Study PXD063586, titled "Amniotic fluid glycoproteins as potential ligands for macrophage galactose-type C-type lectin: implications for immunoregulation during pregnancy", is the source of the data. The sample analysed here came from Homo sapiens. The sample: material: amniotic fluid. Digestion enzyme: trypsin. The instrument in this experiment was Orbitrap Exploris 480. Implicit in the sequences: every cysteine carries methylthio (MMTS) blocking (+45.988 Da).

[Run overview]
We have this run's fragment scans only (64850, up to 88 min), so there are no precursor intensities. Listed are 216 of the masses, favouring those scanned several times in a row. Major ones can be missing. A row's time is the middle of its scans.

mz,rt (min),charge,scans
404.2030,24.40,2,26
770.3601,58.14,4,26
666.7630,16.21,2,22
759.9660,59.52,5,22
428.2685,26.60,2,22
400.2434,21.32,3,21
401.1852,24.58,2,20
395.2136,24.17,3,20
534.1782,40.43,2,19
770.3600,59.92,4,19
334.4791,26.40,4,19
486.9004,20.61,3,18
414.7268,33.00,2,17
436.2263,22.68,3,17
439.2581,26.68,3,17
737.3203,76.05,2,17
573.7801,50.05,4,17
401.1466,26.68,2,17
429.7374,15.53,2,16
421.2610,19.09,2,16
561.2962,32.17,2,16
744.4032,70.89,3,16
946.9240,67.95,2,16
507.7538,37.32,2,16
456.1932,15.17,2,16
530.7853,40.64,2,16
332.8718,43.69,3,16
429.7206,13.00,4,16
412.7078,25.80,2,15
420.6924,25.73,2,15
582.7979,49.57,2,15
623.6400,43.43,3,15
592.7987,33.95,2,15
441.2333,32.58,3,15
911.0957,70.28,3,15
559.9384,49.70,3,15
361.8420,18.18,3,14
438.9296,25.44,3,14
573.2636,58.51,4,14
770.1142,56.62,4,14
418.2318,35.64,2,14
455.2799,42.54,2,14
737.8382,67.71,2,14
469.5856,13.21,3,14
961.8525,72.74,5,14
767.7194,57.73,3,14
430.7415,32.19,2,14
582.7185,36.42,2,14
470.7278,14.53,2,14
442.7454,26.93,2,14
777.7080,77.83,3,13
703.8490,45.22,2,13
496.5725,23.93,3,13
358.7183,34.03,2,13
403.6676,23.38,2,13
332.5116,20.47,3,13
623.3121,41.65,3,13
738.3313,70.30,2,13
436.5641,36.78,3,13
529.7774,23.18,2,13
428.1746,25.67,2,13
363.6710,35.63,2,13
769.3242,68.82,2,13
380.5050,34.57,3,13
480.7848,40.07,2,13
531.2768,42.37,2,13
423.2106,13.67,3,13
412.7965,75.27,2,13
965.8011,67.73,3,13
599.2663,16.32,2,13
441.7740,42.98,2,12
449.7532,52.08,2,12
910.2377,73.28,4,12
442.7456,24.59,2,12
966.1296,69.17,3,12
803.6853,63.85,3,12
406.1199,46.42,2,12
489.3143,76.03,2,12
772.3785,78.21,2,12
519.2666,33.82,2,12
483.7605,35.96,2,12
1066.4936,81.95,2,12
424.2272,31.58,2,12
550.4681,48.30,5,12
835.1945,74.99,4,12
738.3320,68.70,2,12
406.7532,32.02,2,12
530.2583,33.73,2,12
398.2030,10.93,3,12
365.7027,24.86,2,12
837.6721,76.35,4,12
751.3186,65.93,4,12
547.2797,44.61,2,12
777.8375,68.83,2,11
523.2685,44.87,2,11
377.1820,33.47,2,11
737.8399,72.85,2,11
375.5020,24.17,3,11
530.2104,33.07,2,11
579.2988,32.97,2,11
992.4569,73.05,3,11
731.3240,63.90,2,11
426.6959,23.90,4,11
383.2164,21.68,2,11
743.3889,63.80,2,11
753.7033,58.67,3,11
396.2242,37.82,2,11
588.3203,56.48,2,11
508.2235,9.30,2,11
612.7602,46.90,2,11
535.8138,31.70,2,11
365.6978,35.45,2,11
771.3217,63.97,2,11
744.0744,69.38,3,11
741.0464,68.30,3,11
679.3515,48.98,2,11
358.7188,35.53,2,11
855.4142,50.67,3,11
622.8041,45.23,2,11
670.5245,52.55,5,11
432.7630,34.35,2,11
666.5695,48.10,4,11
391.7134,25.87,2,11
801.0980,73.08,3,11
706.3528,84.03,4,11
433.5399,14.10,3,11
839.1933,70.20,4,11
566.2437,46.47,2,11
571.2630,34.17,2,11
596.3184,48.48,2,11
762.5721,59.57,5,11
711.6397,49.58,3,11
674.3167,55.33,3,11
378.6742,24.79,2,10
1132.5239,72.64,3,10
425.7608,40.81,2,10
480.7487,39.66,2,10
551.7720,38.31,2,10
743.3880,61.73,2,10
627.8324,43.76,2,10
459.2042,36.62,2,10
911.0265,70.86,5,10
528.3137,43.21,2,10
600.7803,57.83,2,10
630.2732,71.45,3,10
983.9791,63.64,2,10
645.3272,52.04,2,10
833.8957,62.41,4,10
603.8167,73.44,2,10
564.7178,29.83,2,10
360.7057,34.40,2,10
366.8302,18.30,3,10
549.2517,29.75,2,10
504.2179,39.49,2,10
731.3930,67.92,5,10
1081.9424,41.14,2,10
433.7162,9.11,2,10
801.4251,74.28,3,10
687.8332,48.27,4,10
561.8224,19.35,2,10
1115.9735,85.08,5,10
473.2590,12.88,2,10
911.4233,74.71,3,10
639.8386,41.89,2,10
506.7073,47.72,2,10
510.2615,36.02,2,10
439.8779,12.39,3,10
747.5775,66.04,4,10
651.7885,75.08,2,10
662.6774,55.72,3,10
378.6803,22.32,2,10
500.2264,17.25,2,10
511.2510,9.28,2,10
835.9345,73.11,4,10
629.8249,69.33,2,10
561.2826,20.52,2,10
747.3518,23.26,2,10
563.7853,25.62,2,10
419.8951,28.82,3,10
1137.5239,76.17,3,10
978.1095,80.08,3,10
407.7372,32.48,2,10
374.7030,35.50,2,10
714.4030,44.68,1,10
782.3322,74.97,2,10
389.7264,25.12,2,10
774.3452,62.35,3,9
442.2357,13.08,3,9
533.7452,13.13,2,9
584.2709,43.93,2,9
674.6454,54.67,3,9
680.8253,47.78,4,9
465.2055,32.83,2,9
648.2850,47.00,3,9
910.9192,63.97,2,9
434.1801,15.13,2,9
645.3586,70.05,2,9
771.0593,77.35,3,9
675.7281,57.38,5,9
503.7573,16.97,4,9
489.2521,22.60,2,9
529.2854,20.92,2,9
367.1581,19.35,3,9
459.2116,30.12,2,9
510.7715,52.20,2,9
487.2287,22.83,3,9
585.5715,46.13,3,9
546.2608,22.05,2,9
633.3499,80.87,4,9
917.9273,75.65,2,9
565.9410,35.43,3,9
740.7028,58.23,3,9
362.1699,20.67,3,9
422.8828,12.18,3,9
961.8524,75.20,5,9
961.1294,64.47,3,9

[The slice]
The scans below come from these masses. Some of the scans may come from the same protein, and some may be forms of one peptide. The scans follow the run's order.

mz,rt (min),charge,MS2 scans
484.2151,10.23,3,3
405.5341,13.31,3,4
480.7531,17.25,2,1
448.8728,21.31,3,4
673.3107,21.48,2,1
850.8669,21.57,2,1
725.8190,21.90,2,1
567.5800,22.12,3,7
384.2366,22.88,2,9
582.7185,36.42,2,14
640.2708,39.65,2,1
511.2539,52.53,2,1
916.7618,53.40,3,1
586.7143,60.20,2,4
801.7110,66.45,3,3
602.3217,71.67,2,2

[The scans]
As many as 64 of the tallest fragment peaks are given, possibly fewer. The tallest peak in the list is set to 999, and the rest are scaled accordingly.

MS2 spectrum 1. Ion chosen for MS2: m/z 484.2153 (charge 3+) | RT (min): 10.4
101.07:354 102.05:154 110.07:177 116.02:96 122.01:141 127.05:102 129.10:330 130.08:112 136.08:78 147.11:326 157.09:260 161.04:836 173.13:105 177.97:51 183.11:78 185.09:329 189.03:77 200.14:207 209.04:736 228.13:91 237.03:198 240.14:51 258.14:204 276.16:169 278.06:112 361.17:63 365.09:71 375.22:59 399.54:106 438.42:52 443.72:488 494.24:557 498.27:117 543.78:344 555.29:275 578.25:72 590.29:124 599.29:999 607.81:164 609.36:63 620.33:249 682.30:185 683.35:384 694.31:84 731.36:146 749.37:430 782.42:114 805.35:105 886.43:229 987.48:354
Interpreted peaks:
101.07 imm Q
110.07 imm H
129.10 y1-18
147.11 y1
200.14 int QV-28
209.04 a2
228.13 int QV
237.03 b2
258.14 y2-18
276.16 y2
278.06 int CQ
365.09 b3
375.22 y3
443.72 y8^2+
494.24 y9^2+
543.78 y10^2+
599.29 y11-17^2+
607.81 y11^2+
620.33 y6
682.30 y12^2+
731.36 y7-18
749.37 y7
886.43 y8
987.48 y9
Proposed peptide: SCQVTHEGSTVEK 0.99

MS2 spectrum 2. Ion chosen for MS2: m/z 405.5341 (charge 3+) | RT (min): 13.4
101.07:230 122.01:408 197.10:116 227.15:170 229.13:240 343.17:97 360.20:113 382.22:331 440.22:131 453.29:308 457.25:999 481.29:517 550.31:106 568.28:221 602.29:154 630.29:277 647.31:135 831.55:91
Interpreted peaks:
101.07 imm Q
197.10 b2-17
229.13 y4^2+
343.17 y3-17
360.20 y3
382.22 b4
440.22 y4-17
453.29 a5
457.25 y4
481.29 b5
568.28 y5-17
602.29 a6
630.29 b6
Proposed peptide: GRPAVCQPQGR 0.99

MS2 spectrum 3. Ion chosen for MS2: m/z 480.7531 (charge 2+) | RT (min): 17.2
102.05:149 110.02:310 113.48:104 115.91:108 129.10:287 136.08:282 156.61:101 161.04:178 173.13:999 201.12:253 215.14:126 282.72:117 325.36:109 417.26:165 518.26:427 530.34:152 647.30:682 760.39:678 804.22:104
Interpreted peaks:
102.05 imm E
129.10 y1-18
173.13 a2
201.12 b2
518.26 y5
647.30 y6
760.39 y7
Proposed peptide: SLLEGQDAK 0.80; alternatively something unlisted 0.20

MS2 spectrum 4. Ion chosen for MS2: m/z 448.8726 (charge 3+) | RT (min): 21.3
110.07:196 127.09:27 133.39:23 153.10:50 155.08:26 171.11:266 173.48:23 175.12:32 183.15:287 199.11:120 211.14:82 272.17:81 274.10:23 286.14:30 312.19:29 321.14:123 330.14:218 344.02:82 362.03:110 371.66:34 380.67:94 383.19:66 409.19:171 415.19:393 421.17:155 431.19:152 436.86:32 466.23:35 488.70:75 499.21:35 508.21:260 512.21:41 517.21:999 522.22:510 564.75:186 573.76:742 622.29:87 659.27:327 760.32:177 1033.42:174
Interpreted peaks:
110.07 imm H
171.11 a2
175.12 y1
183.15 int PL-28
199.11 b2
211.14 int PL
272.17 y2
286.14 int LGD
312.19 b3
321.14 y5-18^2+
330.14 y5^2+
371.66 y6-18^2+
380.67 y6^2+
383.19 int PLGD
415.19 y11^3+
421.17 y3
431.19 y7^2+
466.23 b5-18
488.70 y8^2+
508.21 y9-18^2+
517.21 y9^2+
522.22 y4
564.75 y10-18^2+
573.76 y10^2+
622.29 y11^2+
659.27 y5
760.32 y6
1033.42 y9
Proposed peptide: TPLGDTTHTCPR 0.99

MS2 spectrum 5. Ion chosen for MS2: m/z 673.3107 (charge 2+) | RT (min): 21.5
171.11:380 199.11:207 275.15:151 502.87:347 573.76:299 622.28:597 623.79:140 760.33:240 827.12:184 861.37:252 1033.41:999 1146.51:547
Interpreted peaks:
171.11 a2
199.11 b2
573.76 y10^2+
622.28 y11^2+
760.33 y6
861.37 y7
1033.41 y9
1146.51 y10
Proposed peptide: TPLGDTTHTCPR as its M+1 isotope 0.90

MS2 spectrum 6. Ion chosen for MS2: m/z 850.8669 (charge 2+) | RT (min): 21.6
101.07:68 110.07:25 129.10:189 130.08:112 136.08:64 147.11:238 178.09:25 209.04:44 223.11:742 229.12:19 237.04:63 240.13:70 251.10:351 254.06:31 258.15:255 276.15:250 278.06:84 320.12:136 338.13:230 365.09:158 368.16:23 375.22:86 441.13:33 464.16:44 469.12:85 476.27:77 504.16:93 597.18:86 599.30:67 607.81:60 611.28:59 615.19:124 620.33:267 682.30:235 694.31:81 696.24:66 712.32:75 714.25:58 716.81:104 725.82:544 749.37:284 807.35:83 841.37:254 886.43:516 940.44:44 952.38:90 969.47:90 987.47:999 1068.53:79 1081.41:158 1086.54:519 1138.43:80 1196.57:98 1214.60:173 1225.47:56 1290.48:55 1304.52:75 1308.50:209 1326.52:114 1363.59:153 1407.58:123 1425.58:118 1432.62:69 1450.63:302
Compared with scan 1, the neutral mass is about 250.10 Da heavier. Recurring here: scan 1's y2, y3, y6, y7, y8, y9, y11^2+ and y12^2+. Moved by the same mass: scan 1's b3 to 615.19 (b5 here).
Interpreted peaks:
101.07 imm Q
110.07 imm H
129.10 y1-18
136.08 imm Y
147.11 y1
209.04 int SC-28
223.11 a2
229.12 int VE
237.04 int SC
251.10 b2
258.15 y2-18
276.15 y2
320.12 b3-18
338.13 b3
365.09 int SCQ
368.16 int THE
375.22 y3
464.16 int SCQV
469.12 b4-18
476.27 y4
597.18 b5-18
607.81 y11^2+
615.19 b5
620.33 y6
682.30 y12^2+
696.24 b6-18
714.25 b6
716.81 y13-18^2+
725.82 y13^2+
749.37 y7
807.35 y14^2+
886.43 y8
952.38 b8
969.47 y9-18
987.47 y9
1068.53 y10-18
1081.41 b9
1086.54 y10
1138.43 b10
1196.57 y11-18
1214.60 y11
1225.47 b11
1308.50 b12-18
1326.52 b12
1363.59 y12
1407.58 b13-18
1425.58 b13
1432.62 y13-18
1450.63 y13
Proposed peptide: SYSCQVTHEGSTVEK 0.99

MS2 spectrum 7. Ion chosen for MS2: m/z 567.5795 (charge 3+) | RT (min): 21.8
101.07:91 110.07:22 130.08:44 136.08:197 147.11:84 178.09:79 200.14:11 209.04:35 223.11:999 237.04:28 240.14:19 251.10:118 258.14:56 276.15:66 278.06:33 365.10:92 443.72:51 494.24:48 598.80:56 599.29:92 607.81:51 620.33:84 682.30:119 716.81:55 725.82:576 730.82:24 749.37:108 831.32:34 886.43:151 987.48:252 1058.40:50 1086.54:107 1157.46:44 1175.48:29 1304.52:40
Same neutral mass as scan 6, in a different charge state and at about the same time. Recurring here: that scan's y6, y7, y8, y9, y10, y11^2+, y12^2+ and y13^2+.
Interpreted peaks:
101.07 imm Q
110.07 imm H
130.08 y1-17
136.08 imm Y
147.11 y1
209.04 int SC-28
223.11 a2
237.04 int SC
251.10 b2
258.14 y2-18
276.15 y2
278.06 int CQ
365.10 int SCQ
443.72 y8^2+
494.24 y9^2+
598.80 y11-18^2+
599.29 y11-17^2+
607.81 y11^2+
620.33 y6
682.30 y12^2+
716.81 y13-18^2+
725.82 y13^2+
749.37 y7
886.43 y8
987.48 y9
1086.54 y10
Proposed peptide: SYSCQVTHEGSTVEK 0.99

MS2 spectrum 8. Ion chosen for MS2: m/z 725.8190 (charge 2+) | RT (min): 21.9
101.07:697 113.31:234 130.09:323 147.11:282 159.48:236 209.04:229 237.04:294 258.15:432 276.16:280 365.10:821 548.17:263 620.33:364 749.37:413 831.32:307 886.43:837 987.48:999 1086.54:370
The same neutral mass as scan 1, at another charge, but 11 min later. Recurring here: scan 1's b2, b3, y1, y2, y6, y7, y8 and y9.
Interpreted peaks:
101.07 imm Q
130.09 y1-17
147.11 y1
209.04 a2
237.04 b2
258.15 y2-18
276.16 y2
365.10 b3
620.33 y6
749.37 y7
831.32 b7
886.43 y8
987.48 y9
1086.54 y10
Proposed peptide: SCQVTHEGSTVEK 0.99

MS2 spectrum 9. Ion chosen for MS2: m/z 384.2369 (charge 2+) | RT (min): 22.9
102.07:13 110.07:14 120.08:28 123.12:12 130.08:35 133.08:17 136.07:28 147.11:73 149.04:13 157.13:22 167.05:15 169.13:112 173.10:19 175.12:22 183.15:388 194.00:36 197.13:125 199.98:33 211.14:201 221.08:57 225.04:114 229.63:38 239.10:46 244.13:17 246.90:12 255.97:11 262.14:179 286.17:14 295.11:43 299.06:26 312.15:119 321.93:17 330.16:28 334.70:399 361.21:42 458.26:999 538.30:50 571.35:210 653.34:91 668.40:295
Interpreted peaks:
147.11 y1
169.13 a2
183.15 int PL-28
197.13 b2
211.14 int PL
229.63 y4^2+
244.13 y2-18
262.14 y2
286.17 y5^2+
312.15 int PVD
334.70 y6^2+
361.21 y3
458.26 y4
571.35 y5
668.40 y6
Proposed peptide: VPLPVDK 0.99

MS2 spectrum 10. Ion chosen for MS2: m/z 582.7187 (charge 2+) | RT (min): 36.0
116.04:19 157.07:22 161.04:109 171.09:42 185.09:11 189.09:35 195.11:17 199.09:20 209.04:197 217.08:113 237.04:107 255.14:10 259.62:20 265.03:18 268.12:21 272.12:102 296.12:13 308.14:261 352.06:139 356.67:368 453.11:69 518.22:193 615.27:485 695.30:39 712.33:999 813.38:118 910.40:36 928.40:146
Interpreted peaks:
189.09 int DT-28
195.11 int PP
209.04 a2
217.08 int DT
237.04 b2
255.14 y2-17
265.03 int CD
308.14 y5^2+
352.06 b3
356.67 y6^2+
453.11 b4
518.22 y4
615.27 y5
695.30 y6-17
712.33 y6
813.38 y7
910.40 y8-18
928.40 y8
Proposed peptide: SCDTPPPCPR 0.99

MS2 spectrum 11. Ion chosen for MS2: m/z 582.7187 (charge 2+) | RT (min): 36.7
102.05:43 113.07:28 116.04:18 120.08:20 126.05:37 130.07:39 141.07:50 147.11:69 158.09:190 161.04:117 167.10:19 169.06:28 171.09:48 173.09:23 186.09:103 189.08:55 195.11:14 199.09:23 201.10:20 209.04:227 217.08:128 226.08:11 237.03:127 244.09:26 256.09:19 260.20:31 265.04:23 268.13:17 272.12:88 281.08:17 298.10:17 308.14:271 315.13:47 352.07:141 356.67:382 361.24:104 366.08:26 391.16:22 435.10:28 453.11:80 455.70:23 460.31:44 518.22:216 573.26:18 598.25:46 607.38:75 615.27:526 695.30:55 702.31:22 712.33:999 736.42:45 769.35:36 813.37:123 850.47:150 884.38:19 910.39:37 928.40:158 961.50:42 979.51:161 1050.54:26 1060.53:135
The same precursor as scan 10. Recurring here: that scan's b4, y4, y5, y5^2+, y6, y6^2+, y7 and y8.
Interpreted peaks:
158.09 y1-17
195.11 int PP
209.04 a2
217.08 int DT
237.03 b2
308.14 y5^2+
352.07 b3
356.67 y6^2+
366.08 int CDT
435.10 b4-18
453.11 b4
455.70 y8-18^2+
518.22 y4
598.25 y5-17
615.27 y5
695.30 y6-17
712.33 y6
813.37 y7
910.39 y8-18
928.40 y8
Proposed peptide: SCDTPPPCPR 0.99

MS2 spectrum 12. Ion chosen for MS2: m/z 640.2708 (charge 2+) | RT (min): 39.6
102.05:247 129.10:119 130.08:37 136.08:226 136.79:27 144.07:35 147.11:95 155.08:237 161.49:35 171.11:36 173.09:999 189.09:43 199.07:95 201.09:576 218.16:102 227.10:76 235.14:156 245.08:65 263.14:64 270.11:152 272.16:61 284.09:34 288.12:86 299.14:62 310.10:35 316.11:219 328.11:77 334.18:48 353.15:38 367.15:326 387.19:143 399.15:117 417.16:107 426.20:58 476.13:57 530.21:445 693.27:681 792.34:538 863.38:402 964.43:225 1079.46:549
Interpreted peaks:
102.05 imm E
129.10 y1-18
136.08 imm Y
147.11 y1
171.11 int AV
173.09 a2
201.09 b2
245.08 int ED
263.14 int VY
272.16 int TAV
288.12 a3
316.11 b3
334.18 int AVY
367.15 y3
387.19 int DTAV
399.15 b4-18
417.16 b4
426.20 int VYY
476.13 int YYC
530.21 y4
693.27 y5
792.34 y6
863.38 y7
964.43 y8
1079.46 y9
Proposed peptide: AEDTAVYYCAK 0.99

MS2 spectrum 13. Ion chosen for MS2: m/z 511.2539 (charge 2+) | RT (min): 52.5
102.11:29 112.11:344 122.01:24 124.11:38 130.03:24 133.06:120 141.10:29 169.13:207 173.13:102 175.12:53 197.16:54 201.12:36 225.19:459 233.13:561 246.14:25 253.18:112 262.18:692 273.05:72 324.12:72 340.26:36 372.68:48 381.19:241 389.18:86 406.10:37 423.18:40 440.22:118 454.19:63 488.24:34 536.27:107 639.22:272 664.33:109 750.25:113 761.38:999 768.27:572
Interpreted peaks:
175.12 y1
233.13 a2
324.12 y2
372.68 y6-17^2+
381.19 y6^2+
423.18 y3
536.27 y4
664.33 y5
761.38 y6
Proposed peptide: M[+15.9949]LPQLVCR 0.99

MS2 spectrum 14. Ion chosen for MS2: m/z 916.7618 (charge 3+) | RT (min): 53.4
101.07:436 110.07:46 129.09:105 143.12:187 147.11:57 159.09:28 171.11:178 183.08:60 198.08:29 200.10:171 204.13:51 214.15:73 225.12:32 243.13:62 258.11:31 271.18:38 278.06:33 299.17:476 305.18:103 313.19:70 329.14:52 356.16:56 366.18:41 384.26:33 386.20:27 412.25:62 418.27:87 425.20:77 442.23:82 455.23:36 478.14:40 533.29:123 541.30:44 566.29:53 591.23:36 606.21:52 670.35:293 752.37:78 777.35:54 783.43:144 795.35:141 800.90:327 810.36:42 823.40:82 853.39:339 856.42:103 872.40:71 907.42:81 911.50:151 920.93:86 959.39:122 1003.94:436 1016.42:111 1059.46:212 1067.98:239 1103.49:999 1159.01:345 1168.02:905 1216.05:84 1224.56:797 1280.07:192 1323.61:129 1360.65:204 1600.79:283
Interpreted peaks:
101.07 imm Q
110.07 imm H
143.12 a2
147.11 y1
171.11 b2
200.10 int AQ
204.13 y2
225.12 int LE-18
243.13 int LE
258.11 int QE
271.18 a3
278.06 int QC
299.17 b3
305.18 y3
313.19 int AQL
329.14 int EAQ
366.18 int IHD
384.26 a4
412.25 b4
418.27 y4
442.23 int AQLE
478.14 int EAQC
533.29 y5
541.30 b5
670.35 y6
752.37 y13^2+
783.43 y7
800.90 y14^2+
856.42 y15-18^2+
911.50 y8
920.93 y16-17^2+
1003.94 y17^2+
1059.46 y18-17^2+
1067.98 y18^2+
1103.49 y19^2+
1159.01 y20-18^2+
1168.02 y20^2+
1216.05 y21-17^2+
1224.56 y21^2+
1280.07 y22-17^2+
1600.79 y14
Proposed peptide: VAQLEAQCQEPCKDTVQIHDITGK as its M+2 isotope 0.99

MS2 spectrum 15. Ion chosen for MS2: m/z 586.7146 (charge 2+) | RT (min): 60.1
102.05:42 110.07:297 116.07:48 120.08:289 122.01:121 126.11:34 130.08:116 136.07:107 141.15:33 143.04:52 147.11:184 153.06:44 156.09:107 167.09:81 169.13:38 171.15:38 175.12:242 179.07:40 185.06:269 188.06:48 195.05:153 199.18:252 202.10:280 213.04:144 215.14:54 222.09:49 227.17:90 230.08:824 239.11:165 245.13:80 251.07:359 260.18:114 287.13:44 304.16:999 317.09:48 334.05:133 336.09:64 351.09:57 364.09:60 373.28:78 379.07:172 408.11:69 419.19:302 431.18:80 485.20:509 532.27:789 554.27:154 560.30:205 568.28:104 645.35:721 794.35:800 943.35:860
Interpreted peaks:
175.12 y1
227.17 int IL
230.08 b2
287.13 y2-17
304.16 y2
379.07 b3
419.19 y3
532.27 y4
645.35 y5
794.35 y6
943.35 y7
Proposed peptide: DNCCILDER 0.99

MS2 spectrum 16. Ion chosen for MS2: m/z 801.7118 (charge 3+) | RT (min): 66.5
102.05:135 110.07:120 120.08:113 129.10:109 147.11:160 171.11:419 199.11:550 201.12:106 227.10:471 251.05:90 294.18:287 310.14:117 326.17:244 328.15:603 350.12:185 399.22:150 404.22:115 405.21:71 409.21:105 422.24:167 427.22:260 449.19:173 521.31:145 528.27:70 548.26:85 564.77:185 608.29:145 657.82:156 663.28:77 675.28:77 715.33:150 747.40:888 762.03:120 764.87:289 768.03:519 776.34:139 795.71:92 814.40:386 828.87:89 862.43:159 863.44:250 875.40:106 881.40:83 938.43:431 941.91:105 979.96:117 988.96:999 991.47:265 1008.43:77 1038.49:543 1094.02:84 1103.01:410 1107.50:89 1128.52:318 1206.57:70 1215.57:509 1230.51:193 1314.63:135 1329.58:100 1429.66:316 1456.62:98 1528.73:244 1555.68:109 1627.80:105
Interpreted peaks:
102.05 imm E
110.07 imm H
120.08 imm F
129.10 y1-18
147.11 y1
171.11 a2
199.11 b2
201.12 int VT
227.10 int PE
251.05 int TC
294.18 y2
310.14 b3-18
326.17 int PEV
328.15 b3
350.12 int VTC
399.22 a4
405.21 y3-17
409.21 b4-18
422.24 y3
427.22 b4
449.19 int VTCV
521.31 y4
528.27 b5
564.77 y9^2+
608.29 y10^2+
657.82 y11^2+
675.28 int PEVTCV
715.33 y12^2+
747.40 y6
764.87 y13^2+
768.03 y20^3+
776.34 b7
795.71 parent-18^3+
814.40 y14^2+
828.87 b15^2+
862.43 y7
875.40 b8
938.43 y16^2+
941.91 b17^2+
979.96 y17-18^2+
988.96 y17^2+
991.47 y8
1038.49 y18^2+
1094.02 y19-18^2+
1103.01 y19^2+
1128.52 y9
1215.57 y10
1314.63 y11
1429.66 y12
1528.73 y13
1627.80 y14
Proposed peptide: TPEVTCVVVDVSHEDPEVQFK 0.99

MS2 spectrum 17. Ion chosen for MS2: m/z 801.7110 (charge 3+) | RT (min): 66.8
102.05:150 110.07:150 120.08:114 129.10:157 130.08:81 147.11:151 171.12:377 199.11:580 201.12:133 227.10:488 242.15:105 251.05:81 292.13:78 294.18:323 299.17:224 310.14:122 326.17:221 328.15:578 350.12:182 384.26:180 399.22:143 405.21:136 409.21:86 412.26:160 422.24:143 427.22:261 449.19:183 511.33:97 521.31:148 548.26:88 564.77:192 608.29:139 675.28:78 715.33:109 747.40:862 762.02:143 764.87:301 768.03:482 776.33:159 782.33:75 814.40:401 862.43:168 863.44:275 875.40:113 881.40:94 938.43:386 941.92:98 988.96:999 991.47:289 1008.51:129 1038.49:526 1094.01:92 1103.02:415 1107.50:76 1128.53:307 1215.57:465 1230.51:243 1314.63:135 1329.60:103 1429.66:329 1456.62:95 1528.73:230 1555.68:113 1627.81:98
Same precursor as scan 16 and at about the same time. Recurring here: that scan's y13, y13^2+, y14^2+, y16^2+, y17^2+, y18^2+, y19^2+ and y20^3+.
Interpreted peaks:
102.05 imm E
110.07 imm H
120.08 imm F
129.10 y1-18
147.11 y1
171.12 a2
201.12 int VT
227.10 int PE
251.05 int TC
294.18 y2
310.14 b3-18
326.17 int PEV
328.15 b3
350.12 int VTC
399.22 a4
405.21 y3-17
409.21 b4-18
422.24 y3
427.22 b4
449.19 int VTCV
521.31 y4
564.77 y9^2+
608.29 y10^2+
675.28 int PEVTCV
715.33 y12^2+
747.40 y6
764.87 y13^2+
768.03 y20^3+
776.33 b7
814.40 y14^2+
862.43 y7
875.40 b8
938.43 y16^2+
941.92 b17^2+
988.96 y17^2+
991.47 y8
1038.49 y18^2+
1094.01 y19-18^2+
1103.02 y19^2+
1128.53 y9
1215.57 y10
1314.63 y11
1429.66 y12
1528.73 y13
Proposed peptide: TPEVTCVVVDVSHEDPEVQFK 0.99

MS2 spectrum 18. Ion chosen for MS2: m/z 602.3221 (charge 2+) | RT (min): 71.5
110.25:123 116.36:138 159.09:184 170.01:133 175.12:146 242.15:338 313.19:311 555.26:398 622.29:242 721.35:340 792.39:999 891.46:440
Interpreted peaks:
175.12 y1
242.15 b3
313.19 b4
622.29 y5
721.35 y6
792.39 y7
891.46 y8
Proposed peptide: GALAVAVAQVCR 0.99

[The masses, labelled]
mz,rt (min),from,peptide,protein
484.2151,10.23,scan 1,SCQVTHEGSTVEK,Immunoglobulin lambda-1 light chain (P0DOX8) (or a close relative)
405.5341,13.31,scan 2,GRPAVCQPQGR,"KPRP (or a close relative), a contaminant"
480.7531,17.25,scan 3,SLLEGQDAK (uncertain),-
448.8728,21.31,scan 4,TPLGDTTHTCPR,IGHG3
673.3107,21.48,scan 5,TPLGDTTHTCPR as its M+1 isotope,IGHG3
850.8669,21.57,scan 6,SYSCQVTHEGSTVEK,Immunoglobulin lambda-1 light chain (P0DOX8) (or a close relative)
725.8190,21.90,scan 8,SCQVTHEGSTVEK,Immunoglobulin lambda-1 light chain (P0DOX8) (or a close relative)
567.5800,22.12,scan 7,SYSCQVTHEGSTVEK,Immunoglobulin lambda-1 light chain (P0DOX8) (or a close relative)
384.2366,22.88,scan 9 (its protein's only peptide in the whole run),VPLPVDK,SCGB3A2 (rests on one peptide)
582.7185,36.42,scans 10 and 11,SCDTPPPCPR,IGHG3
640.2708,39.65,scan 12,AEDTAVYYCAK,IGHV3-23 (or a close relative)
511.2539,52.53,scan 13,M[+15.9949]LPQLVCR,SFTPB
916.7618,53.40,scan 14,VAQLEAQCQEPCKDTVQIHDITGK as its M+2 isotope,FGG
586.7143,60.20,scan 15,DNCCILDER,FGG
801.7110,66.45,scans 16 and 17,TPEVTCVVVDVSHEDPEVQFK,IGHG3
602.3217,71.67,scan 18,GALAVAVAQVCR,SFTPB

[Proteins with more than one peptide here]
- Scans 1, 6, 7 and 8: 2 peptides of Immunoglobulin lambda-1 light chain (P0DOX8). These scans cover residues 194-208 of its 216 residues. Each could also come from a close relative.
- Scans 4, 5, 10, 11, 16 and 17: 3 peptides of Immunoglobulin heavy constant gamma 3 (IGHG3, P01860). These scans cover residues 102-113, 119-128 and 186-206 of its 446 residues.
- Scans 13 and 18: 2 peptides of Pulmonary surfactant-associated protein B (SFTPB, P07988). These scans cover residues 225-236 and 265-272 of its 381 residues.
- Scans 14 and 15: 2 peptides of Fibrinogen gamma chain (FGG, P02679). These scans cover residues 32-40 and 154-177 of its 453 residues.